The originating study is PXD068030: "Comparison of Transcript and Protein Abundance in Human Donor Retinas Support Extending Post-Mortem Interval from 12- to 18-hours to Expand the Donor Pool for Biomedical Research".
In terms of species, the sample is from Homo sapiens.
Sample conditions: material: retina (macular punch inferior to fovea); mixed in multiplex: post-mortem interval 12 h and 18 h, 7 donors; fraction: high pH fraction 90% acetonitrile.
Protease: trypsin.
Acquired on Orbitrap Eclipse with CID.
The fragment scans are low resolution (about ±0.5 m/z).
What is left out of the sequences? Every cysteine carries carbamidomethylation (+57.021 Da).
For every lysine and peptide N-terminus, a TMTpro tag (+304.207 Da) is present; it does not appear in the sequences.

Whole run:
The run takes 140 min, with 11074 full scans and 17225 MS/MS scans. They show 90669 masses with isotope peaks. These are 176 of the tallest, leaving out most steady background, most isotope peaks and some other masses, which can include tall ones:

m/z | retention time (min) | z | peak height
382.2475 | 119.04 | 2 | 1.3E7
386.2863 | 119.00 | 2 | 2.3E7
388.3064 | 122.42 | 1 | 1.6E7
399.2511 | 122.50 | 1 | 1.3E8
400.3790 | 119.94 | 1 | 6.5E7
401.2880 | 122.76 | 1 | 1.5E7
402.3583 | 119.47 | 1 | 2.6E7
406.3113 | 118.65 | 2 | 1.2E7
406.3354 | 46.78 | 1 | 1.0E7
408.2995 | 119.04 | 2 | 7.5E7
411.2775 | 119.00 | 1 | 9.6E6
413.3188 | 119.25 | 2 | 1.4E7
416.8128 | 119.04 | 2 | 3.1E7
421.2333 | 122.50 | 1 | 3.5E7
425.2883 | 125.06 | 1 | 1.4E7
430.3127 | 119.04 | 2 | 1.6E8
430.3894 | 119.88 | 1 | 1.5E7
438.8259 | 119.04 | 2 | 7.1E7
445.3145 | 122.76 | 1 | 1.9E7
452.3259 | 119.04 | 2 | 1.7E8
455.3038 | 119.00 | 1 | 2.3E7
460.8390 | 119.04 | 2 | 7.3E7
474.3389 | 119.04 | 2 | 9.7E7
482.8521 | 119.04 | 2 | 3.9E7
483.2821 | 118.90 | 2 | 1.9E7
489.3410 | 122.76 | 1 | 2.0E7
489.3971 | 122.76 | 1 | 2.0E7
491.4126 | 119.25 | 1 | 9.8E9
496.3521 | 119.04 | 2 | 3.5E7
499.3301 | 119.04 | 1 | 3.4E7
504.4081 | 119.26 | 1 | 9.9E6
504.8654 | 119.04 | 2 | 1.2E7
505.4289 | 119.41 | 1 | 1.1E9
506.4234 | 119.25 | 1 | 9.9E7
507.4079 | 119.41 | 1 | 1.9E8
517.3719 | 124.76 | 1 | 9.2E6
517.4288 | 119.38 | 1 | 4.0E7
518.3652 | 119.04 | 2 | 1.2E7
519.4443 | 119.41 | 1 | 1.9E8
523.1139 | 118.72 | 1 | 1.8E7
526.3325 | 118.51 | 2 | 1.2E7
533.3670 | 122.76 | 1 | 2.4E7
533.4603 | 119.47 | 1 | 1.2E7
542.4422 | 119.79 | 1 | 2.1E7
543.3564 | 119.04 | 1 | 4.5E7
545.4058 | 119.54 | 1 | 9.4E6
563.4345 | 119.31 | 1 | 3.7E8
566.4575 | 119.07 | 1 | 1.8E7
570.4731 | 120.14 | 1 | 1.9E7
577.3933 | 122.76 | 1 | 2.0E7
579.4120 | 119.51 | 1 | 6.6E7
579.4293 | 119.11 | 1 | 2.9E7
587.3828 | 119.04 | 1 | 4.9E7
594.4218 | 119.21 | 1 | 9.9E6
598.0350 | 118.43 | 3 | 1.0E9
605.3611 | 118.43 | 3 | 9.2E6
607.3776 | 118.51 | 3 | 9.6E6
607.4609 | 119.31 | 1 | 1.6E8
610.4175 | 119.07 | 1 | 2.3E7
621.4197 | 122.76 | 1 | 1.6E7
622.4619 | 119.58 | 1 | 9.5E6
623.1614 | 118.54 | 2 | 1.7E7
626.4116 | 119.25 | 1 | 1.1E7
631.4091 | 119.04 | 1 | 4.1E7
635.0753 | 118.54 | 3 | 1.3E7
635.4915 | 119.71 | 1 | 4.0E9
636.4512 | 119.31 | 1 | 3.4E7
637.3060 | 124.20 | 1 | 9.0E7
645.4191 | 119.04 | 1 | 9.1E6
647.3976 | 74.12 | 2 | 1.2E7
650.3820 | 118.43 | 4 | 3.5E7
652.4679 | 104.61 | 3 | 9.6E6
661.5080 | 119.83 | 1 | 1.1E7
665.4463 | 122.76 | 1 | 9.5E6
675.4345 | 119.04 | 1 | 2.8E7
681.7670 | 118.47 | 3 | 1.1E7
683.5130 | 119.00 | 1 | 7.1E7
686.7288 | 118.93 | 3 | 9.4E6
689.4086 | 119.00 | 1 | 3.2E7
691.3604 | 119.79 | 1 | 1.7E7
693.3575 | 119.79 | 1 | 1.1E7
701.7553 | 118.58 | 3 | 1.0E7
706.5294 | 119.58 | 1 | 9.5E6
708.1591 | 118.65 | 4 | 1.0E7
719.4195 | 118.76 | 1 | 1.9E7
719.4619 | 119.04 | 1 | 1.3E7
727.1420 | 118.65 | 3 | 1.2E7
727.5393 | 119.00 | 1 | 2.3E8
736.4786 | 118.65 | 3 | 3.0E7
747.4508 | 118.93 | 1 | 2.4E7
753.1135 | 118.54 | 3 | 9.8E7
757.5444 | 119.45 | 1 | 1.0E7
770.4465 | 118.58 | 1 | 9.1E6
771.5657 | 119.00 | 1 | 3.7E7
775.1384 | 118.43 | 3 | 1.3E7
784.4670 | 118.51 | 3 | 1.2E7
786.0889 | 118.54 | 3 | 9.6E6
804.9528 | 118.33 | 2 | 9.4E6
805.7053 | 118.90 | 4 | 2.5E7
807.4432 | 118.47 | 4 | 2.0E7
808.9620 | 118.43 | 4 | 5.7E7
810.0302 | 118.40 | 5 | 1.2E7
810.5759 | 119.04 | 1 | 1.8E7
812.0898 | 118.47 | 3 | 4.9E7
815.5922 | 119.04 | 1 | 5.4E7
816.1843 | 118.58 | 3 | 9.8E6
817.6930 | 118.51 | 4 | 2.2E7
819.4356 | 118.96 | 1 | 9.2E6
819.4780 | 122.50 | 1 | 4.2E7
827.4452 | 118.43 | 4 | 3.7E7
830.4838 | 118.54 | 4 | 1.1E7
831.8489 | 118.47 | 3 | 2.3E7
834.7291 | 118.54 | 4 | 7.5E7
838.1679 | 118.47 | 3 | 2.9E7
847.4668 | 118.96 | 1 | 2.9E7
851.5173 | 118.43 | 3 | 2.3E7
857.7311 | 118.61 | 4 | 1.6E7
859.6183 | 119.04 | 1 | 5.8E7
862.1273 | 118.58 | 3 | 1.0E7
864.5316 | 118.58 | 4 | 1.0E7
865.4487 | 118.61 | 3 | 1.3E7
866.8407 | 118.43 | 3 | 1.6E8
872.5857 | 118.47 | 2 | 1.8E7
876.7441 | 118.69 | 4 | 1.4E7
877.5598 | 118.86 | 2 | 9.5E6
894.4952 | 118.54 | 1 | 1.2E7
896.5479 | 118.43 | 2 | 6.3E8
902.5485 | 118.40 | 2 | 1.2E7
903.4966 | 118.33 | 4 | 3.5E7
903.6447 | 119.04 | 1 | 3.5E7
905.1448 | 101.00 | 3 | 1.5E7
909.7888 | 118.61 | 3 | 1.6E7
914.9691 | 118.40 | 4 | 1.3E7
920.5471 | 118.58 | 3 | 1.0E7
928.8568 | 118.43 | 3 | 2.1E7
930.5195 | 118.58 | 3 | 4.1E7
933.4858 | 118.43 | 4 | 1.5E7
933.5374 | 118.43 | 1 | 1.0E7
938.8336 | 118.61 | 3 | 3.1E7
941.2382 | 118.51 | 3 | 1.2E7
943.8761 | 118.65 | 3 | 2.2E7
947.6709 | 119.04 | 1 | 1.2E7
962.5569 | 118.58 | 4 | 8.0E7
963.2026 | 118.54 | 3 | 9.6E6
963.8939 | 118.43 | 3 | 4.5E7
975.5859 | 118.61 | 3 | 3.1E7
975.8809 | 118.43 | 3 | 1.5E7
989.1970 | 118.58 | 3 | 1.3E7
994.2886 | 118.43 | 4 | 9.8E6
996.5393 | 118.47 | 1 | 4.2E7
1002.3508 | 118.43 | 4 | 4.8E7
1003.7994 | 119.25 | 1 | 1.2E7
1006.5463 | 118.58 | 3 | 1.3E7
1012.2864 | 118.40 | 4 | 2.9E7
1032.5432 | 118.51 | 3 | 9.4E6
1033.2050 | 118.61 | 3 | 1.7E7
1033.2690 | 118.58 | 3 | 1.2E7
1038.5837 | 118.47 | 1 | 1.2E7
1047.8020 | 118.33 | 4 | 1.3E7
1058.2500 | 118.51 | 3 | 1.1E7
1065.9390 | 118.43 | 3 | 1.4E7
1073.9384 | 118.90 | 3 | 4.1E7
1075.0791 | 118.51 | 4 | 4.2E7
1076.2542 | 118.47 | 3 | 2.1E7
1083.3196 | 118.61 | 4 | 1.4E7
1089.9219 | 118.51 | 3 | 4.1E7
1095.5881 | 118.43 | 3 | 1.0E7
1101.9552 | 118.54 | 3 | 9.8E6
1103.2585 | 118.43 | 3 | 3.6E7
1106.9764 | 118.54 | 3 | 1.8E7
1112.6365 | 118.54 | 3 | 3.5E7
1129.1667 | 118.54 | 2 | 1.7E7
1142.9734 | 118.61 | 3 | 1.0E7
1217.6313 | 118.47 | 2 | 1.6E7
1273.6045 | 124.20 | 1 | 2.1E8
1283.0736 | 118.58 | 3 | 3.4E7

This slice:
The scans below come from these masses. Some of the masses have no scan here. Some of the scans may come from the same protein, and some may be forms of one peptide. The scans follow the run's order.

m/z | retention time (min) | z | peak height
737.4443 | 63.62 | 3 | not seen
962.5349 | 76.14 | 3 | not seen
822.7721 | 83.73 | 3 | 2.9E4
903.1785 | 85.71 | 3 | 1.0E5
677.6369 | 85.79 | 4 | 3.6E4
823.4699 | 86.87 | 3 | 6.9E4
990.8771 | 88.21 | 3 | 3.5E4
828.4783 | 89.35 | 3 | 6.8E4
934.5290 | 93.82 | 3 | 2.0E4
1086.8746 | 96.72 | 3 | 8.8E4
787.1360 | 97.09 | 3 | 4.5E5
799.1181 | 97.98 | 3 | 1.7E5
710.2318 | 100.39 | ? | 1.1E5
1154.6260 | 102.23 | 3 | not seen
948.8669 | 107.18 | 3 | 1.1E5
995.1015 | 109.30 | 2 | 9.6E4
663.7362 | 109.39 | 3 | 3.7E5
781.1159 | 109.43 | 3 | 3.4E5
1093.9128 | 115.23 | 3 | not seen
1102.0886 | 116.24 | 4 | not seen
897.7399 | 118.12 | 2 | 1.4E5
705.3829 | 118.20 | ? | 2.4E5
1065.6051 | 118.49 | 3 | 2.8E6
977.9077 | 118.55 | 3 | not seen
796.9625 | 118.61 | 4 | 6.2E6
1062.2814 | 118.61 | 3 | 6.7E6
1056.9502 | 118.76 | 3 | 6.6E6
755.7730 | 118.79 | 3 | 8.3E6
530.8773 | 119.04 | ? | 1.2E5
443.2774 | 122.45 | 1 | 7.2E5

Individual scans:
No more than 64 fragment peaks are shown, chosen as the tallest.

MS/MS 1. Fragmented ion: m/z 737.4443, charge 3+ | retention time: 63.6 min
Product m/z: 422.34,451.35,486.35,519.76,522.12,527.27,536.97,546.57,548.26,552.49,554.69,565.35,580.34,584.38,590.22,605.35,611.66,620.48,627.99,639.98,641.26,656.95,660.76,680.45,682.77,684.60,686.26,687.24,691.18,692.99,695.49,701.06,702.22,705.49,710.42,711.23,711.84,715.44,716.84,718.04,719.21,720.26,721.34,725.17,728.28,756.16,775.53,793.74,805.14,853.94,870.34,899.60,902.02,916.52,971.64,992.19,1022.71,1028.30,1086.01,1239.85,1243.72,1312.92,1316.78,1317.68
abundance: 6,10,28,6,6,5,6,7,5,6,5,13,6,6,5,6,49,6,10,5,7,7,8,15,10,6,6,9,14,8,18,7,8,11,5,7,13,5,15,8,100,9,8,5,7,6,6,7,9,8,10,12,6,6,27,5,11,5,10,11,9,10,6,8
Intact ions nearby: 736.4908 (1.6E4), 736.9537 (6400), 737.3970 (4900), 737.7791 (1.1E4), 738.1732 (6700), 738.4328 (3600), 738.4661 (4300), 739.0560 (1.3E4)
Match: GAIPGQAPGSVPGPGLVK
Reliability: strong, 90%
Fragment assignments: 451.35 -> y1+; 486.35 -> y7++; 611.66 -> b11-H2O++; 620.48 -> b11++; 756.16 -> y13++; 775.53 -> y14-H2O++; 899.60 -> b7+; 971.64 -> y7+; 1239.85 -> b11+

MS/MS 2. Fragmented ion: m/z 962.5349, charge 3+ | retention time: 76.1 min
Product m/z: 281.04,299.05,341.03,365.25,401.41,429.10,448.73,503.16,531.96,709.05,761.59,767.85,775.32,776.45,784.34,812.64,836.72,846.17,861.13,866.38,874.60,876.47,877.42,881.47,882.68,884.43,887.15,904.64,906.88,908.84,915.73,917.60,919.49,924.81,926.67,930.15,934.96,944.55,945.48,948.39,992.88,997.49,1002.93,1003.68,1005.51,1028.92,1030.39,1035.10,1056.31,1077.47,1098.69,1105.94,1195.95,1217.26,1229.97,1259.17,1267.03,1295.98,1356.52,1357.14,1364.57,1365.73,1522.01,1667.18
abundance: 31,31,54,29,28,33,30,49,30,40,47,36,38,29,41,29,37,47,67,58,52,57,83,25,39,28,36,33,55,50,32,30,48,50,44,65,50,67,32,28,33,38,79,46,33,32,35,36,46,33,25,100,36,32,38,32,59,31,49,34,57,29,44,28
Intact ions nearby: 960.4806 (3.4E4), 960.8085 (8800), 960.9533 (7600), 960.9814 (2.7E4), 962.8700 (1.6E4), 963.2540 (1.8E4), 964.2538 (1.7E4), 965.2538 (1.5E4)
Match: EIEVTATQSTPSFLFEKPPR
Reliability: very strong, 99%
Fragment assignments: 401.41 -> y4++; 761.59 -> y10++; 775.32 -> b4+ or b12++; 876.47 -> b5+; 919.49 -> y13++; 1005.51 -> y15++; 1056.31 -> y16++; 1077.47 -> y6+; 1105.94 -> y17++; 1259.17 -> b17++; 1356.52 -> b19++; 1364.57 -> b10+; 1365.73 -> b10+ 13C

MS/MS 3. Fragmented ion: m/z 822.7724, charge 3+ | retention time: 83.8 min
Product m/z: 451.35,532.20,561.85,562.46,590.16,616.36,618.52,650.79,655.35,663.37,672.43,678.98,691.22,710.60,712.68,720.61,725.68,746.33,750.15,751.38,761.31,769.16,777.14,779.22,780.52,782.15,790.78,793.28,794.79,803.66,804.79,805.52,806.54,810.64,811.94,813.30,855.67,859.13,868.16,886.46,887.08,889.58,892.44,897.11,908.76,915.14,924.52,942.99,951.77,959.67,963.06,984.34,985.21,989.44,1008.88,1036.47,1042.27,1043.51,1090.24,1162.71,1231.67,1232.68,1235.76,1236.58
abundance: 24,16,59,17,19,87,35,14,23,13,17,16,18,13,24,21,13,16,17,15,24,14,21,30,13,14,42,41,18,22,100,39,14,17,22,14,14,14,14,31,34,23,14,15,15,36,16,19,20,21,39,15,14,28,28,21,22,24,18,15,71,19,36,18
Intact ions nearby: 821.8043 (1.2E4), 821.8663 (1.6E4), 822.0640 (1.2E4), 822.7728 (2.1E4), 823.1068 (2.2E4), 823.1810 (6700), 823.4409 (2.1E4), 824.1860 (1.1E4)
Match: TNLIVNYLPQNMTQDELR
Reliability: strong, 90%
Fragment assignments: 532.20 -> y4+; 616.36 -> y10++; 761.31 -> y6+; 779.22 -> b11-H2O++; 892.44 -> y7+; 959.67 -> b6+; 989.44 -> y8-NH3+; 1090.24 -> b16++; 1231.67 -> y10+; 1232.68 -> y10+ 13C; 1235.76 -> b8+; 1236.58 -> b8+ 13C

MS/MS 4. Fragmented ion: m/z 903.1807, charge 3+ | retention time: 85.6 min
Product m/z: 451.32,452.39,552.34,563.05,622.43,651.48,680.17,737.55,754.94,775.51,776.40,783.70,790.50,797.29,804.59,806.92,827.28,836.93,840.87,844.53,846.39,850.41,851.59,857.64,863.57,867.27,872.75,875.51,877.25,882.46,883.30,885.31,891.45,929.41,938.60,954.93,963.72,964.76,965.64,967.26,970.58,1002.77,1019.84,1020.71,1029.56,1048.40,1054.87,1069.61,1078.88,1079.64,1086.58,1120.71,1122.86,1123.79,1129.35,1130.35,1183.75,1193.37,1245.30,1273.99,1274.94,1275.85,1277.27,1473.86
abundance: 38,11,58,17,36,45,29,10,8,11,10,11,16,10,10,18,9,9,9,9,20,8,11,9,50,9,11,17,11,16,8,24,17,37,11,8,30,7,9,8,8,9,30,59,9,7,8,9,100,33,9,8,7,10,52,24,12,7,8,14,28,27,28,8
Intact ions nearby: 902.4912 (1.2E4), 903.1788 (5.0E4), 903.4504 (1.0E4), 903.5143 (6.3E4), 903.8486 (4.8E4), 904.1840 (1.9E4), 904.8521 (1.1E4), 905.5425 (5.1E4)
Match: ASPSEVVFLDDIGANLKPAR
Reliability: strong, 85%
Fragment assignments: 622.43 -> y9++; 680.17 -> y10++; 737.55 -> y11++; 775.51 -> y4+; 844.53 -> b14-H2O++; 875.51 -> b6+; 1002.77 -> y6+; 1473.86 -> y11+

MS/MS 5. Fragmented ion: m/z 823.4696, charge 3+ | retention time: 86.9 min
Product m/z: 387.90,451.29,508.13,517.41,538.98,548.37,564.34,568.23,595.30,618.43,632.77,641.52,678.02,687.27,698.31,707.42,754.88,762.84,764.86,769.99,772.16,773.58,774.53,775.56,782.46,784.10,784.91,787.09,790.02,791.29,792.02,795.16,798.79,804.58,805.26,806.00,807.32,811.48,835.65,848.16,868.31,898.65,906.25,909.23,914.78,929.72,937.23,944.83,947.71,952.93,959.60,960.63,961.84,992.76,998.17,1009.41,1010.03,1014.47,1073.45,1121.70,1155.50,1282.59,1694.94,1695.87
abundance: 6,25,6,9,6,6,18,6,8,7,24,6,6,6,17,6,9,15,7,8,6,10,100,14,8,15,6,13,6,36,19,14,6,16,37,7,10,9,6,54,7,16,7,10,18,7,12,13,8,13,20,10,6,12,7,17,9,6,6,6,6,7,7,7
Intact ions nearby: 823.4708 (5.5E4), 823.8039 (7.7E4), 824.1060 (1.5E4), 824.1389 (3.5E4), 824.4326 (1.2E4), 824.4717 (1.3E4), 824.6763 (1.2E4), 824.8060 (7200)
Match: VLTSGCDSSALEGLPLIK
Reliability: very strong, 99%
Fragment assignments: 387.90 -> y4++; 451.29 -> y1+; 517.41 -> b2+; 564.34 -> y2+; 618.43 -> b3+; 632.77 -> b10-H2O++; 698.31 -> b11++; 707.42 -> y11-H2O++; 762.84 -> b12++; 774.53 -> y4+; 775.56 -> y4+ 13C; 782.46 -> b13-H2O++; 791.29 -> b13++; 848.16 -> b14++; 944.83 -> y6+; 952.93 -> b16++; 1010.03 -> b17++; 1282.59 -> b10+; 1694.94 -> b14+; 1695.87 -> b14+ 13C

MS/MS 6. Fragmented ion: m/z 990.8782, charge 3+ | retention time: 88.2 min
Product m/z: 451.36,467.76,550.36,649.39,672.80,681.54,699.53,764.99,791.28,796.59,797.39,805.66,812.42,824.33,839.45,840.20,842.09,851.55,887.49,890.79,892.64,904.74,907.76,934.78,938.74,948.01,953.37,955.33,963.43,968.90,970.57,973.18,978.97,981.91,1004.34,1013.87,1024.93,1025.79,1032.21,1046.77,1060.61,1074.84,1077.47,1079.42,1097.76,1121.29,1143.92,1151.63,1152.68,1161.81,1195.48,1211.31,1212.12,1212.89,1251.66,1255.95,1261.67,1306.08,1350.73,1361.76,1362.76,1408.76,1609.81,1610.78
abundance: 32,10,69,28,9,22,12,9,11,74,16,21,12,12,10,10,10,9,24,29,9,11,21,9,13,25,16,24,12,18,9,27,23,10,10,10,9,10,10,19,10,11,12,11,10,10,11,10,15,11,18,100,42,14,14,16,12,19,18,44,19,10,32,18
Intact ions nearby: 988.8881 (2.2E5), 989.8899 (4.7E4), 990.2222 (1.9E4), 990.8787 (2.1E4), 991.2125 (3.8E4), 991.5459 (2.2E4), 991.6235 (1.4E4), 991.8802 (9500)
Match: IELCSGLSEGGTTPSMGVLQVVK
Reliability: very strong, 99%
Fragment assignments: 451.36 -> y1+; 550.36 -> y2+; 649.39 -> y3+; 681.54 -> y10++; 796.59 -> b13-H2O++; 805.66 -> b13++; 839.45 -> y14++; 890.79 -> y5+; 948.01 -> y16++; 963.43 -> b16++; 1004.34 -> y17++; 1046.77 -> y7+; 1077.47 -> b7+; 1097.76 -> b19++; 1152.68 -> b20-H2O++; 1161.81 -> b20++; 1211.31 -> b21++; 1350.73 -> b10+; 1361.76 -> y10+; 1362.76 -> y10+ 13C; 1609.81 -> b13+; 1610.78 -> b13+ 13C

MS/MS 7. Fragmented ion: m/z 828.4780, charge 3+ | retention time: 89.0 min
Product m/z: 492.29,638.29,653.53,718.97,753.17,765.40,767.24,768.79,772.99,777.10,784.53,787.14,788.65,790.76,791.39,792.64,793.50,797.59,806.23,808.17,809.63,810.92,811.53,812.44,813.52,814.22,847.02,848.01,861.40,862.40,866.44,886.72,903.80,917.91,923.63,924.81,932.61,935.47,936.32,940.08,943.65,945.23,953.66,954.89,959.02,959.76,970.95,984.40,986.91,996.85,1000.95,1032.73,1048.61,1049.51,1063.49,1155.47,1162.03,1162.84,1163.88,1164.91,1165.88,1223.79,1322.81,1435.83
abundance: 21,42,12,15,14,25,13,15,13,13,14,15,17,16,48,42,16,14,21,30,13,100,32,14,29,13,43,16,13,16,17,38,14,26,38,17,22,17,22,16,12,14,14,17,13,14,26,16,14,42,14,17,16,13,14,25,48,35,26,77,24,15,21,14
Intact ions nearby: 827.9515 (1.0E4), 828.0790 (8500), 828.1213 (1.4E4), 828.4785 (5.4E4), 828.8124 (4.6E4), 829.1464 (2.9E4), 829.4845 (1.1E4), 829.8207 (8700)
Match: DAFPEAIIVKPSDIFGR
Reliability: very strong, 99%
Fragment assignments: 492.29 -> y4+; 638.29 -> b3+; 791.39 -> y7+; 810.92 -> y12++; 847.02 -> b10++; 886.72 -> b11-H2O++; 923.63 -> y14++; 935.47 -> b6+; 996.85 -> b13++ or y15++; 1032.73 -> y16++; 1048.61 -> b7+; 1155.47 -> b16++; 1223.79 -> y8+; 1322.81 -> y9+; 1435.83 -> y10+

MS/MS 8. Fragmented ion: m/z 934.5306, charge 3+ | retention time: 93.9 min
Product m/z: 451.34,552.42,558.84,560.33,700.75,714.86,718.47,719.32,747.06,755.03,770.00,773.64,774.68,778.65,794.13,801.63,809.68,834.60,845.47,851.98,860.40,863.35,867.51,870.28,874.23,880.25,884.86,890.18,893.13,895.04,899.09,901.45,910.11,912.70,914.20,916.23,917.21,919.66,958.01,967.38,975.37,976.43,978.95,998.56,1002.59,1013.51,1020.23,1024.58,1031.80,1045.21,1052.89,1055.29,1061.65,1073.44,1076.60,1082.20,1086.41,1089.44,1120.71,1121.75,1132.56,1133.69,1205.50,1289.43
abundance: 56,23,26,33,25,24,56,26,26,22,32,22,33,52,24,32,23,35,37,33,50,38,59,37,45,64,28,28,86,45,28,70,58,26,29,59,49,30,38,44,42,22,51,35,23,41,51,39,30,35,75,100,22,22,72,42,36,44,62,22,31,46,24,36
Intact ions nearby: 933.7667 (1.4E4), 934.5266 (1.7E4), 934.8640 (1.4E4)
Match: SM[Oxidation]VREPGEGLAVTVSLIGAYK
Reliability: weak, 60%
Fragment assignments: 755.03 -> y19+++; 770.00 -> y12++; 773.64 -> b12++; 794.13 -> b4+; 863.35 -> y14++; 874.23 -> b14++; 1020.23 -> b6+; 1055.29 -> y7+; 1073.44 -> y18-H2O++; 1205.50 -> y20++

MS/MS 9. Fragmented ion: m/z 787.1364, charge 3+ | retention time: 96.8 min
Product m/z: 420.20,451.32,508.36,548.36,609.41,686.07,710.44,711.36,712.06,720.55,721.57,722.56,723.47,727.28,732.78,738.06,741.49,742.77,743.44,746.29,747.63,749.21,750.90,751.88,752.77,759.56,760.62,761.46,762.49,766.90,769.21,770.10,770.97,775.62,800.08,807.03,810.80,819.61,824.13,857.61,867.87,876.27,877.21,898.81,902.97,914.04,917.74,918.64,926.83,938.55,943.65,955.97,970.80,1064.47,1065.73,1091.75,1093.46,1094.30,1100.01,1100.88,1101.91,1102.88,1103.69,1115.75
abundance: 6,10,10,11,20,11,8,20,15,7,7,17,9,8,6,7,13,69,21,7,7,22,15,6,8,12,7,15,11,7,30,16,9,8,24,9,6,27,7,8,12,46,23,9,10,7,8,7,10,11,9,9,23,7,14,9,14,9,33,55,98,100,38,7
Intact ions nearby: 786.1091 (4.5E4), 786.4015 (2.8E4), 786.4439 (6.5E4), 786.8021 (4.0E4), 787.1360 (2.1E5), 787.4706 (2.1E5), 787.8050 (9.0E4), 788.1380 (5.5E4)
Match: DLLDDLKSELTGK
Reliability: very strong, 99%
Fragment assignments: 420.20 -> b1+; 451.32 -> y1+; 508.36 -> y2+; 609.41 -> y3+; 686.07 -> y7++; 711.36 -> b7++; 722.56 -> y4+; 723.47 -> y4+ 13C; 742.77 -> y8++; 743.44 -> b4-H2O+; 761.46 -> b4+; 800.08 -> y9++; 819.61 -> b9++; 857.61 -> y10++; 876.27 -> b10++; 914.04 -> y11++; 917.74 -> b11-H2O++; 926.83 -> b11++; 938.55 -> y6+; 970.80 -> y12++

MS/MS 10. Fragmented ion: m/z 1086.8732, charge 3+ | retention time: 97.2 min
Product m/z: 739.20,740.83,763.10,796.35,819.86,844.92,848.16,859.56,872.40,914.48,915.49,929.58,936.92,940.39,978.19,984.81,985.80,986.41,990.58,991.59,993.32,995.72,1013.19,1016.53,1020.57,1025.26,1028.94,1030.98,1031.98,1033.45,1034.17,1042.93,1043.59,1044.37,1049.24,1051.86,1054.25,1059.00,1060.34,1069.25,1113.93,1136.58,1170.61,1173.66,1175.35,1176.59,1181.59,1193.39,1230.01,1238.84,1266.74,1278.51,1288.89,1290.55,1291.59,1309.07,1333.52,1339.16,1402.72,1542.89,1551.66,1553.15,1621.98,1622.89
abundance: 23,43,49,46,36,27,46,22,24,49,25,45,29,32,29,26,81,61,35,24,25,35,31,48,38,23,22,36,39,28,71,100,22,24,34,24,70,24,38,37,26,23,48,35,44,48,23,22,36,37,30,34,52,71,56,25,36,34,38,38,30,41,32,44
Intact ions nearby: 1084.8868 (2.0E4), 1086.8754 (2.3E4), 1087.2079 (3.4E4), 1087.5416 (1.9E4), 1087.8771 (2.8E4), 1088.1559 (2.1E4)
Match: DYEFMWNPHLGYILTCPSNLGTGLR
Reliability: very strong, 99%
Fragment assignments: 763.10 -> b9++; 848.16 -> b11++; 914.48 -> y9+; 915.49 -> y9+ 13C; 929.58 -> b12++; 936.92 -> y17++; 984.81 -> y18++; 986.41 -> b13++; 990.58 -> b5+; 991.59 -> b5+ 13C; 1042.93 -> b14++; 1175.35 -> y11+; 1176.59 -> b6+; 1290.55 -> b7+; 1291.59 -> b7+ 13C; 1542.89 -> b24++; 1621.98 -> y15+

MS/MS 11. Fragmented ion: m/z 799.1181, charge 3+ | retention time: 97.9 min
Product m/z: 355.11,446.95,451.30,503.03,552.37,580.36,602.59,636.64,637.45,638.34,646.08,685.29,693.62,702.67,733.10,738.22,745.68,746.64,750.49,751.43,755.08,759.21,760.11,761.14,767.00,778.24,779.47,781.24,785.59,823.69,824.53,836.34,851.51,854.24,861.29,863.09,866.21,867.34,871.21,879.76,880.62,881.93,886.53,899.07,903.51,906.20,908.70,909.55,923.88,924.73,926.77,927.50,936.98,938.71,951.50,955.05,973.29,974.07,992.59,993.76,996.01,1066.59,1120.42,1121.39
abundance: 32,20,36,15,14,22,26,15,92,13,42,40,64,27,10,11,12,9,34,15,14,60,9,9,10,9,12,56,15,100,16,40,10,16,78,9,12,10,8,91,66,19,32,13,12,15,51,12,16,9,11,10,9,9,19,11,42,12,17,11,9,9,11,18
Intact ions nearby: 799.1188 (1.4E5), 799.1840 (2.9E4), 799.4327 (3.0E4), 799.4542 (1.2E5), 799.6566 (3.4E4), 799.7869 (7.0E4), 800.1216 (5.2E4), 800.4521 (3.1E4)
Match: QVEELYHSLLELGEK
Reliability: very strong, 99%
Fragment assignments: 451.30 -> y1+; 580.36 -> y2+; 602.59 -> b7++; 637.45 -> y3+; 638.34 -> y3+ 13C; 646.08 -> b8++; 693.62 -> b9-H2O++; 702.67 -> b9++; 750.49 -> y4+; 751.43 -> y4+ 13C; 759.21 -> b10++; 823.69 -> b11++; 879.76 -> b12++ or y5+; 886.53 -> b5-NH3+; 903.51 -> b5+; 908.70 -> b13++; 973.29 -> b14++; 992.59 -> y6+; 993.76 -> y6+ 13C; 1066.59 -> b6+

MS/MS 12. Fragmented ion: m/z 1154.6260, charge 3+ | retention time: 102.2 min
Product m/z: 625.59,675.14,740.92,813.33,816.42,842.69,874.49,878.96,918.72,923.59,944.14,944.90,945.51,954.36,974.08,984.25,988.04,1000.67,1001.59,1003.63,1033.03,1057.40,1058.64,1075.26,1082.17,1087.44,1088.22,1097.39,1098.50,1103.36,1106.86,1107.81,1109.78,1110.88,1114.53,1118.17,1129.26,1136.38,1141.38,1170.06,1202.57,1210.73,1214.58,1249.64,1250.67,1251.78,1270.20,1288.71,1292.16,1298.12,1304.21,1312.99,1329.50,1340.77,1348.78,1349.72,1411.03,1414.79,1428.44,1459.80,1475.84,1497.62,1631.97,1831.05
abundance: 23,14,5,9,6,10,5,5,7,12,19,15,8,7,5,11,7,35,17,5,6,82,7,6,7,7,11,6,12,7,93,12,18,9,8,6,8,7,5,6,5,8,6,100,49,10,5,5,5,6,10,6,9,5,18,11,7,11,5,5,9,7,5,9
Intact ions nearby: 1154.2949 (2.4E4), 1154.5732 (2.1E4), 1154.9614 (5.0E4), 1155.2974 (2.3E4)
Match: NIQVDEANLLTWQGLIVPDNPPYDK selected as M+1
Reliability: moderate, 70%
Alternative assignments: NIQVDEANLLTWQGLIVPDN[Deamidated]PPYDK, very weak, 10%; NIQVDEANLLTWQ[Deamidated]GLIVPDNPPYDK, very weak, 5%
Fragment assignments under the best match: 625.59 -> y8++; 675.14 -> y9++; 816.42 -> y12++; 842.69 -> b12-H2O++; 874.49 -> b5+; 923.59 -> y5+; 944.14 -> b14++; 1000.67 -> b15++; 1003.63 -> b6+; 1057.40 -> b16++; 1106.86 -> b17++; 1249.64 -> y8+; 1250.67 -> y8+ 13C; 1348.78 -> y9+; 1349.72 -> y9+ 13C; 1414.79 -> b10+; 1631.97 -> y12+

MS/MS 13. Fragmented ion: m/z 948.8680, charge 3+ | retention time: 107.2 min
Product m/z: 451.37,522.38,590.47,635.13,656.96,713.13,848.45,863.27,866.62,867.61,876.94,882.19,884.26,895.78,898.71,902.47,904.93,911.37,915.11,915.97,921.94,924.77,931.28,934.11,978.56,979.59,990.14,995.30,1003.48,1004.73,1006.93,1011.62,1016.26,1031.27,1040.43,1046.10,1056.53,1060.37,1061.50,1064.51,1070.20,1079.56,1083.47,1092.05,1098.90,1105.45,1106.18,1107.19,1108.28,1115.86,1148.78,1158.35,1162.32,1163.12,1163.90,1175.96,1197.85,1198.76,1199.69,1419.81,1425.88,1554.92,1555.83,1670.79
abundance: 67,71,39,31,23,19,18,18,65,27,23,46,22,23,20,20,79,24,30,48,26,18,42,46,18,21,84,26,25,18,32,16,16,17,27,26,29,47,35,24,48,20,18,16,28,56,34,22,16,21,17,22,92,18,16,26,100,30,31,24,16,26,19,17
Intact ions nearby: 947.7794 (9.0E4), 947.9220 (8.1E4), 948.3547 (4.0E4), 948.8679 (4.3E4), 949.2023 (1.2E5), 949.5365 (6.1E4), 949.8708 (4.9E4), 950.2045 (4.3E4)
Match: WVDPNSPVLLEDPVLCALAK
Reliability: very strong, 99%
Fragment assignments: 451.37 -> y1+; 522.38 -> y2+; 590.47 -> b2+; 848.45 -> y5-H2O+; 866.62 -> y5+; 867.61 -> y5+ 13C; 884.26 -> b13++; 921.94 -> y14++; 924.77 -> b14-H2O++; 979.59 -> y6+; 990.14 -> b15++; 1003.48 -> b6+; 1070.20 -> b16++; 1105.45 -> b17++; 1162.32 -> b18++; 1197.85 -> b19++; 1199.69 -> b8+; 1419.81 -> y10+; 1425.88 -> b10+; 1554.92 -> b11+; 1555.83 -> b11+ 13C

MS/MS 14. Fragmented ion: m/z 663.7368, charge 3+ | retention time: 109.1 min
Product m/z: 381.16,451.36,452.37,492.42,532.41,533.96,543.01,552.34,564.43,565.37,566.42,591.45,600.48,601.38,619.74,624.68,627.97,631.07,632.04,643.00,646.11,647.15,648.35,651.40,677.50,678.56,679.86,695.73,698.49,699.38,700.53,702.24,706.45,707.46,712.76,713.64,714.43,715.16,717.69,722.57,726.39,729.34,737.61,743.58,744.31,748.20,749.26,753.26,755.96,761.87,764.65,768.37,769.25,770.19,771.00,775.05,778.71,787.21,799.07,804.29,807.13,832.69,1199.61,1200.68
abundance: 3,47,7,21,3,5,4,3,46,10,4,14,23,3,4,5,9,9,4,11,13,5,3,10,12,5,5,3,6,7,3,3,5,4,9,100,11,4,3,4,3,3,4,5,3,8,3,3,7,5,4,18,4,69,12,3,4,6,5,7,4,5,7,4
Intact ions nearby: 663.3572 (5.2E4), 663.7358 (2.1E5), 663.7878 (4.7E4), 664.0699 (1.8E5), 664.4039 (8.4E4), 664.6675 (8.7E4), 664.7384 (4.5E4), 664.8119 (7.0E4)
Match: FVFDAVTDIIIK
Reliability: very strong, 99%
Fragment assignments: 451.36 -> y1+; 492.42 -> b6++; 564.43 -> y2+; 565.37 -> y2+ 13C; 591.45 -> b8-H2O++; 600.48 -> b8++; 677.50 -> y3+; 678.56 -> y3+ 13C; 698.49 -> b3+; 713.64 -> b10++; 770.19 -> b11++; 1199.61 -> b8+; 1200.68 -> b8+ 13C

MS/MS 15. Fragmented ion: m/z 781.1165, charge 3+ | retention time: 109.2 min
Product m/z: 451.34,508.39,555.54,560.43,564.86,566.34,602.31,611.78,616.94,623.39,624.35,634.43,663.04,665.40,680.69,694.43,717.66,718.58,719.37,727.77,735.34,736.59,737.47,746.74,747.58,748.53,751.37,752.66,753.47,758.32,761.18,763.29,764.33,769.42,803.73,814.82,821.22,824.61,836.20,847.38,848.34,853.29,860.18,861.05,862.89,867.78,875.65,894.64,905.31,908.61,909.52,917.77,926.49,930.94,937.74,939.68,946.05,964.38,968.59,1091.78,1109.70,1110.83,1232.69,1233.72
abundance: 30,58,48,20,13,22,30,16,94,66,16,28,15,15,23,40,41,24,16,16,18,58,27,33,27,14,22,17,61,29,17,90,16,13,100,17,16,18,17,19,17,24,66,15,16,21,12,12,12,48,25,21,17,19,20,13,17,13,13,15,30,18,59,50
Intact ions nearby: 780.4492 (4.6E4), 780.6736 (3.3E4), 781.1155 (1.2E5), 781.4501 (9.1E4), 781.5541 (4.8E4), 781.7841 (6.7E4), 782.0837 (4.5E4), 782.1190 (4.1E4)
Match: LDLDFPNLPYLLDGK
Reliability: very strong, 99%
Fragment assignments: 451.34 -> y1+; 508.39 -> y2+; 555.54 -> y7++; 560.43 -> b7++; 616.94 -> b8++; 623.39 -> y3+; 624.35 -> y3+ 13C; 665.40 -> b9++; 717.66 -> y10++; 736.59 -> y4+; 737.47 -> y4+ 13C; 746.74 -> b10++; 803.73 -> b11++; 860.18 -> b12++; 905.31 -> y13++; 908.61 -> b5+ or b13-H2O++; 917.77 -> b13++; 946.05 -> b14++; 1109.70 -> y7+; 1110.83 -> y7+ 13C; 1232.69 -> b8+; 1233.72 -> b8+ 13C

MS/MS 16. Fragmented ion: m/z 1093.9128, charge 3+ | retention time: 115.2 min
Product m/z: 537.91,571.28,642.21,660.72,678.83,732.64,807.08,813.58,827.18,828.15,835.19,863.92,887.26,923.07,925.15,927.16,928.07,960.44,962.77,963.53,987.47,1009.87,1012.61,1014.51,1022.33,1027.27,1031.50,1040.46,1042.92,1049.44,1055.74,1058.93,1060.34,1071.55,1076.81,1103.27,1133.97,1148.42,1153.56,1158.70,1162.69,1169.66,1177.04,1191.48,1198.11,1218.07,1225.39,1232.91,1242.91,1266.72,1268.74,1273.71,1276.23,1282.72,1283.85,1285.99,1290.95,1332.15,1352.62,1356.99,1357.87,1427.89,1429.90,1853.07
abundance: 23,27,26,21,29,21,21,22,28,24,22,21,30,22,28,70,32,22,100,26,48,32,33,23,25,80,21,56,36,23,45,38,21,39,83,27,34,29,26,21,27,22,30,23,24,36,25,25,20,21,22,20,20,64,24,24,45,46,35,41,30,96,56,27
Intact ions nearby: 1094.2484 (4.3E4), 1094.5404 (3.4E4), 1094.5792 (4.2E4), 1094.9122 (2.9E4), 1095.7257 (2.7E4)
Match: ILEAVGLQDIAPSPAAFPNFEDSTLFGR
Reliability: strong, 90%
Fragment assignments: 660.72 -> b3+; 835.19 -> y15++; 927.16 -> y17++; 962.77 -> y18++; 1071.55 -> y9+; 1076.81 -> y20++; 1169.66 -> b20-H2O++; 1282.72 -> y11+; 1283.85 -> y11+ 13C; 1356.99 -> b10+; 1357.87 -> b10+ 13C; 1427.89 -> b11+; 1429.90 -> y12+; 1853.07 -> y17+

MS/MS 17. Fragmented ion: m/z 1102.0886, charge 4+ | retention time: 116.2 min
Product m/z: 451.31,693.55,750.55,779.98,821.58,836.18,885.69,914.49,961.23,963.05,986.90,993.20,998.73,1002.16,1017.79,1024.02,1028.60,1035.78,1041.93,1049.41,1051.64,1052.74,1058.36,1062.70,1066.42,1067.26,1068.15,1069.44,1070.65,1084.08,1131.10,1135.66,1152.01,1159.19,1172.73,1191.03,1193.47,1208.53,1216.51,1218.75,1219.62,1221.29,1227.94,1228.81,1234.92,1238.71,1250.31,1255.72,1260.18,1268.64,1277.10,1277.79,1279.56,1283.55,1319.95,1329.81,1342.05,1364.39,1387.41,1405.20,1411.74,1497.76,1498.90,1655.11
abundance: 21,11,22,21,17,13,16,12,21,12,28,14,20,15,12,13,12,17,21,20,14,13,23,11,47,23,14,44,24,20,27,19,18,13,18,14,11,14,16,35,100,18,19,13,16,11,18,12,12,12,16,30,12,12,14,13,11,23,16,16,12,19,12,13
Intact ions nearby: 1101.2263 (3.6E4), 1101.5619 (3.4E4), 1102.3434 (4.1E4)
Match: MLVVLLQAN[Deamidated]RDPDAGIDEAQVEQDAQALFQAGELK
Reliability: weak, 40%
Alternative assignments: MLVVLLQ[Deamidated]ANRDPDAGIDEAQVEQDAQALFQAGELK, very weak, 10%; MLVVLLQANRDPDAGIDEAQVEQDAQALFQ[Deamidated]AGELK, very weak, 10%; MLVVLLQANRDPDAGIDEAQ[Deamidated]VEQDAQALFQAGELK, very weak, 5%
Fragment assignments under the best match: 451.31 -> y1+; 693.55 -> y3+; 750.55 -> y4+; 779.98 -> b11++; 821.58 -> y5+; 1066.42 -> y17-H2O++ or b27+++; 1172.73 -> b8+; 1277.79 -> b21++; 1342.05 -> b22++

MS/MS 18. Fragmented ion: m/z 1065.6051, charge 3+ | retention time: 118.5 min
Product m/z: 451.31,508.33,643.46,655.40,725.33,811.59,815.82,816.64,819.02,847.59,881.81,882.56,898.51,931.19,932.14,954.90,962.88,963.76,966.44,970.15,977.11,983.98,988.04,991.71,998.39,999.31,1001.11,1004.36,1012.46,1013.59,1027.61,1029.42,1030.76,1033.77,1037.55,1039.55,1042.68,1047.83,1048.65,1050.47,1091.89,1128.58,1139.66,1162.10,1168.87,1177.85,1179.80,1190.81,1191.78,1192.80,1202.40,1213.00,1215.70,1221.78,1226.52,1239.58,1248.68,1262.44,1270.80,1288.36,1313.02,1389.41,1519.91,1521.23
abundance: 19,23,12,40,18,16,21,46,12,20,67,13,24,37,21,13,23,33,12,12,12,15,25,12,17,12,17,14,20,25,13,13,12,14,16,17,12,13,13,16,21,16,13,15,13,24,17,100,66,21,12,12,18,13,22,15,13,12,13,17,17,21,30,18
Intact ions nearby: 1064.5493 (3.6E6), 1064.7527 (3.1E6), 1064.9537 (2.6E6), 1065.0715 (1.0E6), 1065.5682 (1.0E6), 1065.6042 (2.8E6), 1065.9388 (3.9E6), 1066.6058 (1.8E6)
Match: VLVTGAAGQIAYSLLYSIGN[Deamidated]GSVFGK
Reliability: weak, 45%
Alternative assignments: VLVTGAAGQ[Deamidated]IAYSLLYSIGNGSVFGK, very weak, 5%
Fragment assignments under the best match: 451.31 -> y1+; 508.33 -> y2+; 655.40 -> y3+; 881.81 -> b15++; 898.51 -> y6+; 1013.59 -> y7+; 1047.83 -> y17++; 1091.89 -> b19++; 1168.87 -> b21-H2O++; 1177.85 -> b21++; 1239.58 -> y22++; 1270.80 -> b23++ or y10+

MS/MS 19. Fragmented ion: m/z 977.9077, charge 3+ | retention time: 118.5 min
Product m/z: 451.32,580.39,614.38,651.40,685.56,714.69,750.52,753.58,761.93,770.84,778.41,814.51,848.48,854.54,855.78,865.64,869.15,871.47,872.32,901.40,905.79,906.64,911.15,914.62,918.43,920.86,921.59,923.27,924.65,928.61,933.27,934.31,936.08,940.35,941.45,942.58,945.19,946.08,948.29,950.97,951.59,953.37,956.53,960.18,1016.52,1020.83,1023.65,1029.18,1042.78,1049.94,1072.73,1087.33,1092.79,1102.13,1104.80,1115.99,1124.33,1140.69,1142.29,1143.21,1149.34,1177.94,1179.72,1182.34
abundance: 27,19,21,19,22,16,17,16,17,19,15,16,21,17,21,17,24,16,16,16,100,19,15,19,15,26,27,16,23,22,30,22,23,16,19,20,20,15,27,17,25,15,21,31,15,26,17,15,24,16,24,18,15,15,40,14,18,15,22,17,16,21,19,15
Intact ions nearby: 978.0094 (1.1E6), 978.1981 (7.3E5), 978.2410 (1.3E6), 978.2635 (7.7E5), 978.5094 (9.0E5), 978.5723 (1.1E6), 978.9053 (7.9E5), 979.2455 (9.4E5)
Match: IDNSVLVLIVGLSTVGAGAYAYK
Reliability: strong, 90%
Fragment assignments: 451.32 -> y1+; 614.38 -> y2+; 685.56 -> y3+; 714.69 -> b11++; 814.51 -> b13++; 848.48 -> y4+; 905.79 -> b15-H2O++; 914.62 -> b15++; 1042.78 -> b19++; 1104.80 -> y8+; 1124.33 -> b20++; 1140.69 -> b8-H2O+

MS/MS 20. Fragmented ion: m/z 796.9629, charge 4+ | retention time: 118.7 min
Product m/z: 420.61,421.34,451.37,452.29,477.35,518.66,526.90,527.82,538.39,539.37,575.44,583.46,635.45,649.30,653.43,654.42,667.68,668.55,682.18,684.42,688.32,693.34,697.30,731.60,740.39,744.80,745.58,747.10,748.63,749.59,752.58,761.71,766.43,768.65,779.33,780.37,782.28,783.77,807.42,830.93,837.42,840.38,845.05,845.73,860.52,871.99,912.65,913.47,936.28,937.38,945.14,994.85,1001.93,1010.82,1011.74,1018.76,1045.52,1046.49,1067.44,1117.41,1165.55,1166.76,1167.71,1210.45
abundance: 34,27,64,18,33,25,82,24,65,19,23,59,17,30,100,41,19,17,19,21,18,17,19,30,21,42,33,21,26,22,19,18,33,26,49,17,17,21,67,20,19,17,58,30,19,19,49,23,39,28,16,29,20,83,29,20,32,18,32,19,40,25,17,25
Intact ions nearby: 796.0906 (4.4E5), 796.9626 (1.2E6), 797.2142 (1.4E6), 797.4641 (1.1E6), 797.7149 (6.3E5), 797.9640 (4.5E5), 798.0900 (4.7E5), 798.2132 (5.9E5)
Match: M[Oxidation]LQM[Oxidation]LVLPLIISSLVTGMAALDSK
Reliability: very strong, 99%
Fragment assignments: 451.37 -> y1+; 538.39 -> y2+; 539.37 -> y2+ 13C; 635.45 -> y3-H2O+; 653.43 -> y3+; 654.42 -> y3+ 13C; 693.34 -> b3+; 766.43 -> y4+; 837.42 -> y5+; 840.38 -> b4+; 845.05 -> b12++; 936.28 -> b14-H2O++; 945.14 -> b14++; 994.85 -> b15++; 1010.82 -> y17++; 1045.52 -> b16++; 1067.44 -> y18++; 1165.55 -> b7+ or b19-H2O++; 1210.45 -> b20++

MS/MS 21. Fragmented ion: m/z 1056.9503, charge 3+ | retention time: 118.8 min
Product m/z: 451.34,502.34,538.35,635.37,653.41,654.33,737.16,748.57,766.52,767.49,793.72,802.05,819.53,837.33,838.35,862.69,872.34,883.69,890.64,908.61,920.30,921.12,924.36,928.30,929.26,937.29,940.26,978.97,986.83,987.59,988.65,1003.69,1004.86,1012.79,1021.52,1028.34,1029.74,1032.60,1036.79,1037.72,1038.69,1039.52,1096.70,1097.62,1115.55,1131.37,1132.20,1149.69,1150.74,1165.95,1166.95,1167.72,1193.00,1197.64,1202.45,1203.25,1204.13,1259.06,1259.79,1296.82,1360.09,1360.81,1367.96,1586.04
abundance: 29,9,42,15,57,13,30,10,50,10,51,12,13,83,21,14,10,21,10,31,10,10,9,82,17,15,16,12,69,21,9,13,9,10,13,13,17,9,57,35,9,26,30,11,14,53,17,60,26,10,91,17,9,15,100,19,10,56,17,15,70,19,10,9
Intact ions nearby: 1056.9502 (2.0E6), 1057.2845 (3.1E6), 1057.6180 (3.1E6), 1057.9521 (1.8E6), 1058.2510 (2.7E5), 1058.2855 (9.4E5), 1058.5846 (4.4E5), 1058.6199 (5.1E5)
Against scan 20, this peptide measures about 15.99 Da lighter. Shared peaks include that scan's y1+, y2+, y3+ and y4+. Moved by the same mass, divided by the ion's charge: that scan's b12++ to 837.33, b14++ to 937.29, b15++ to 986.83, b20++ to 1202.45.
Match: MLQM[Oxidation]LVLPLIISSLVTGMAALDSK
Reliability: weak, 60%
Alternative assignments: M[Oxidation]LQMLVLPLIISSLVTGMAALDSK, weak, 40%
Fragment assignments under the best match: 451.34 -> y1+; 538.35 -> y2+; 635.37 -> y3-H2O+; 653.41 -> y3+; 654.33 -> y3+ 13C; 737.16 -> b10++; 766.52 -> y4+; 767.49 -> y4+ 13C; 793.72 -> b11++; 819.53 -> y5-H2O+; 837.33 -> b12++; 890.64 -> y6-H2O+; 908.61 -> y6+; 928.30 -> b14-H2O++; 937.29 -> b14++; 986.83 -> b15++; 1028.34 -> b16-H2O++; 1039.52 -> y7+; 1096.70 -> y8+; 1097.62 -> y8+ 13C; 1131.37 -> b18++; 1149.69 -> b7+; 1150.74 -> b7+ 13C; 1166.95 -> b19++; 1197.64 -> y9+; 1202.45 -> b20++; 1259.06 -> b21++; 1296.82 -> y10+; 1360.09 -> b23++; 1586.04 -> b11+

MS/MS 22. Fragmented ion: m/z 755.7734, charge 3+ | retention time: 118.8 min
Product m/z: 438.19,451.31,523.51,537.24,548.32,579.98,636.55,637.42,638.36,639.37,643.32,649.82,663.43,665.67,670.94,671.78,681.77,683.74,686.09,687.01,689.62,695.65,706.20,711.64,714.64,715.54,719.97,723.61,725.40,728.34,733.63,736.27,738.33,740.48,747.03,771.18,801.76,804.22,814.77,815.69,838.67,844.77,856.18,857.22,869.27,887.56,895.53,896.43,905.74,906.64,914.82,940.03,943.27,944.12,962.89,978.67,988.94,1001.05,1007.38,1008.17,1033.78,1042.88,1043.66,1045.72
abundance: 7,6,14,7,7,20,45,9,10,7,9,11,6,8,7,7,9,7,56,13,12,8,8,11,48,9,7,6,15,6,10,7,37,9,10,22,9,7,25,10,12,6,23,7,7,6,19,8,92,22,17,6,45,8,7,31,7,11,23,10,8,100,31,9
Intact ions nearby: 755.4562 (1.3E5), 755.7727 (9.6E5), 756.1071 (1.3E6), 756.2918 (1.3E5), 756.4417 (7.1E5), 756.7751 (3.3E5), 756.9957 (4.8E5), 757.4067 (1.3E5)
Relative to scan 19, the neutral mass is about 666.40 Da lighter. The peaks in common include scan 19's b11++, b13++, b15++ and b19++. Shifted by that mass: that scan's y8+ to 438.19 (y5+ here).
Match: IDNSVLVLIVGLSTVGAGAY
Reliability: strong, 90%
Fragment assignments: 438.19 -> y5+; 537.24 -> y6+; 638.36 -> y7+; 686.09 -> b10++; 714.64 -> b11++; 725.40 -> y8+; 771.18 -> b12++; 814.77 -> b13++; 838.67 -> y9+; 856.18 -> b14-H2O++; 895.53 -> y10+; 896.43 -> y10+ 13C; 905.74 -> b15-H2O++; 914.82 -> b15++; 943.27 -> b16++; 978.67 -> b17++; 1007.38 -> b18++; 1033.78 -> b19-H2O++; 1042.88 -> b19++; 1045.72 -> b7+

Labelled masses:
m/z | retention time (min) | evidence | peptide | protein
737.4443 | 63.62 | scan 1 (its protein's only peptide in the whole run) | GAIPGQAPGSVPGPGLVK | DCTN1 (rests on one peptide)
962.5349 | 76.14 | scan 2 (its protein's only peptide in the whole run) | EIEVTATQSTPSFLFEKPPR | MAP4 (rests on one peptide)
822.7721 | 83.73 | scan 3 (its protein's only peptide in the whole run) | TNLIVNYLPQNMTQDELR | ELAVL1 (rests on one peptide)
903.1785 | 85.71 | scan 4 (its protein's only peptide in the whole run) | ASPSEVVFLDDIGANLKPAR | EPHX2 (rests on one peptide)
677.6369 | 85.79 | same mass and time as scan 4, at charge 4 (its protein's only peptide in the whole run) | ASPSEVVFLDDIGANLKPAR | EPHX2 (rests on one peptide)
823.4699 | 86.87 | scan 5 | VLTSGCDSSALEGLPLIK | CUTC
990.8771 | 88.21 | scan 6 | IELCSGLSEGGTTPSMGVLQVVK | CUTC
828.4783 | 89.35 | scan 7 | DAFPEAIIVKPSDIFGR | NDUFA9
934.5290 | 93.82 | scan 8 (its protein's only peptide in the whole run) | SM[Oxidation]VREPGEGLAVTVSLIGAYK (uncertain) | PCOLCE, if the peptide is right (rests on one peptide)
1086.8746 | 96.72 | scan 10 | DYEFMWNPHLGYILTCPSNLGTGLR | CKB
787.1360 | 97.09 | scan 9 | DLLDDLKSELTGK | ANXA5
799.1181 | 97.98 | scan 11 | QVEELYHSLLELGEK | SPTAN1
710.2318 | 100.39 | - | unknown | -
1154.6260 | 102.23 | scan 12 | NIQVDEANLLTWQGLIVPDNPPYDK selected as M+1 (modification uncertain) | UBE2L3
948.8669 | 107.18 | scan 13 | WVDPNSPVLLEDPVLCALAK | AKR1C2 (or a close relative)
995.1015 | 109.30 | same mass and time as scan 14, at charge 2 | FVFDAVTDIIIK | GNAT1 (or a close relative)
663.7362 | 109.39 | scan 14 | FVFDAVTDIIIK | GNAT1 (or a close relative)
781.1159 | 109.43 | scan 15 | LDLDFPNLPYLLDGK | GSTM3
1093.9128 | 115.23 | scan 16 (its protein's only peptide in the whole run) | ILEAVGLQDIAPSPAAFPNFEDSTLFGR | SUGP2 (rests on one peptide)
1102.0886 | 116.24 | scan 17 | MLVVLLQAN[Deamidated]RDPDAGIDEAQVEQDAQALFQAGELK (only a guess) | ANXA5, if the peptide is right
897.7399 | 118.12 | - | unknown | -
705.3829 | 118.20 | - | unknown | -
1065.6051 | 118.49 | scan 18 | VLVTGAAGQIAYSLLYSIGN[Deamidated]GSVFGK (only a guess) | MDH1, if the peptide is right
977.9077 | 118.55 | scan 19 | IDNSVLVLIVGLSTVGAGAYAYK | AIFM1
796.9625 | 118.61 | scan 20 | M[Oxidation]LQM[Oxidation]LVLPLIISSLVTGMAALDSK | SLC1A3
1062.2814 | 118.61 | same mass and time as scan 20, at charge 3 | M[Oxidation]LQM[Oxidation]LVLPLIISSLVTGMAALDSK | SLC1A3
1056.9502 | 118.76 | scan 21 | MLQM[Oxidation]LVLPLIISSLVTGMAALDSK (site uncertain) | SLC1A3
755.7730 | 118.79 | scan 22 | IDNSVLVLIVGLSTVGAGAY | AIFM1
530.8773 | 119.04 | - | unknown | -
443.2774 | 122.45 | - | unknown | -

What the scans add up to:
- Scans 5 and 6: 2 peptides of Copper homeostasis protein cutC homolog (CUTC, Q9NTM9). These scans cover residues 49-71 and 169-186 of its 273 residues.
- Scans 19 and 22: 2 peptides of Apoptosis-inducing factor 1, mitochondrial (AIFM1, O95831). These scans cover residues 64-86 of its 613 residues.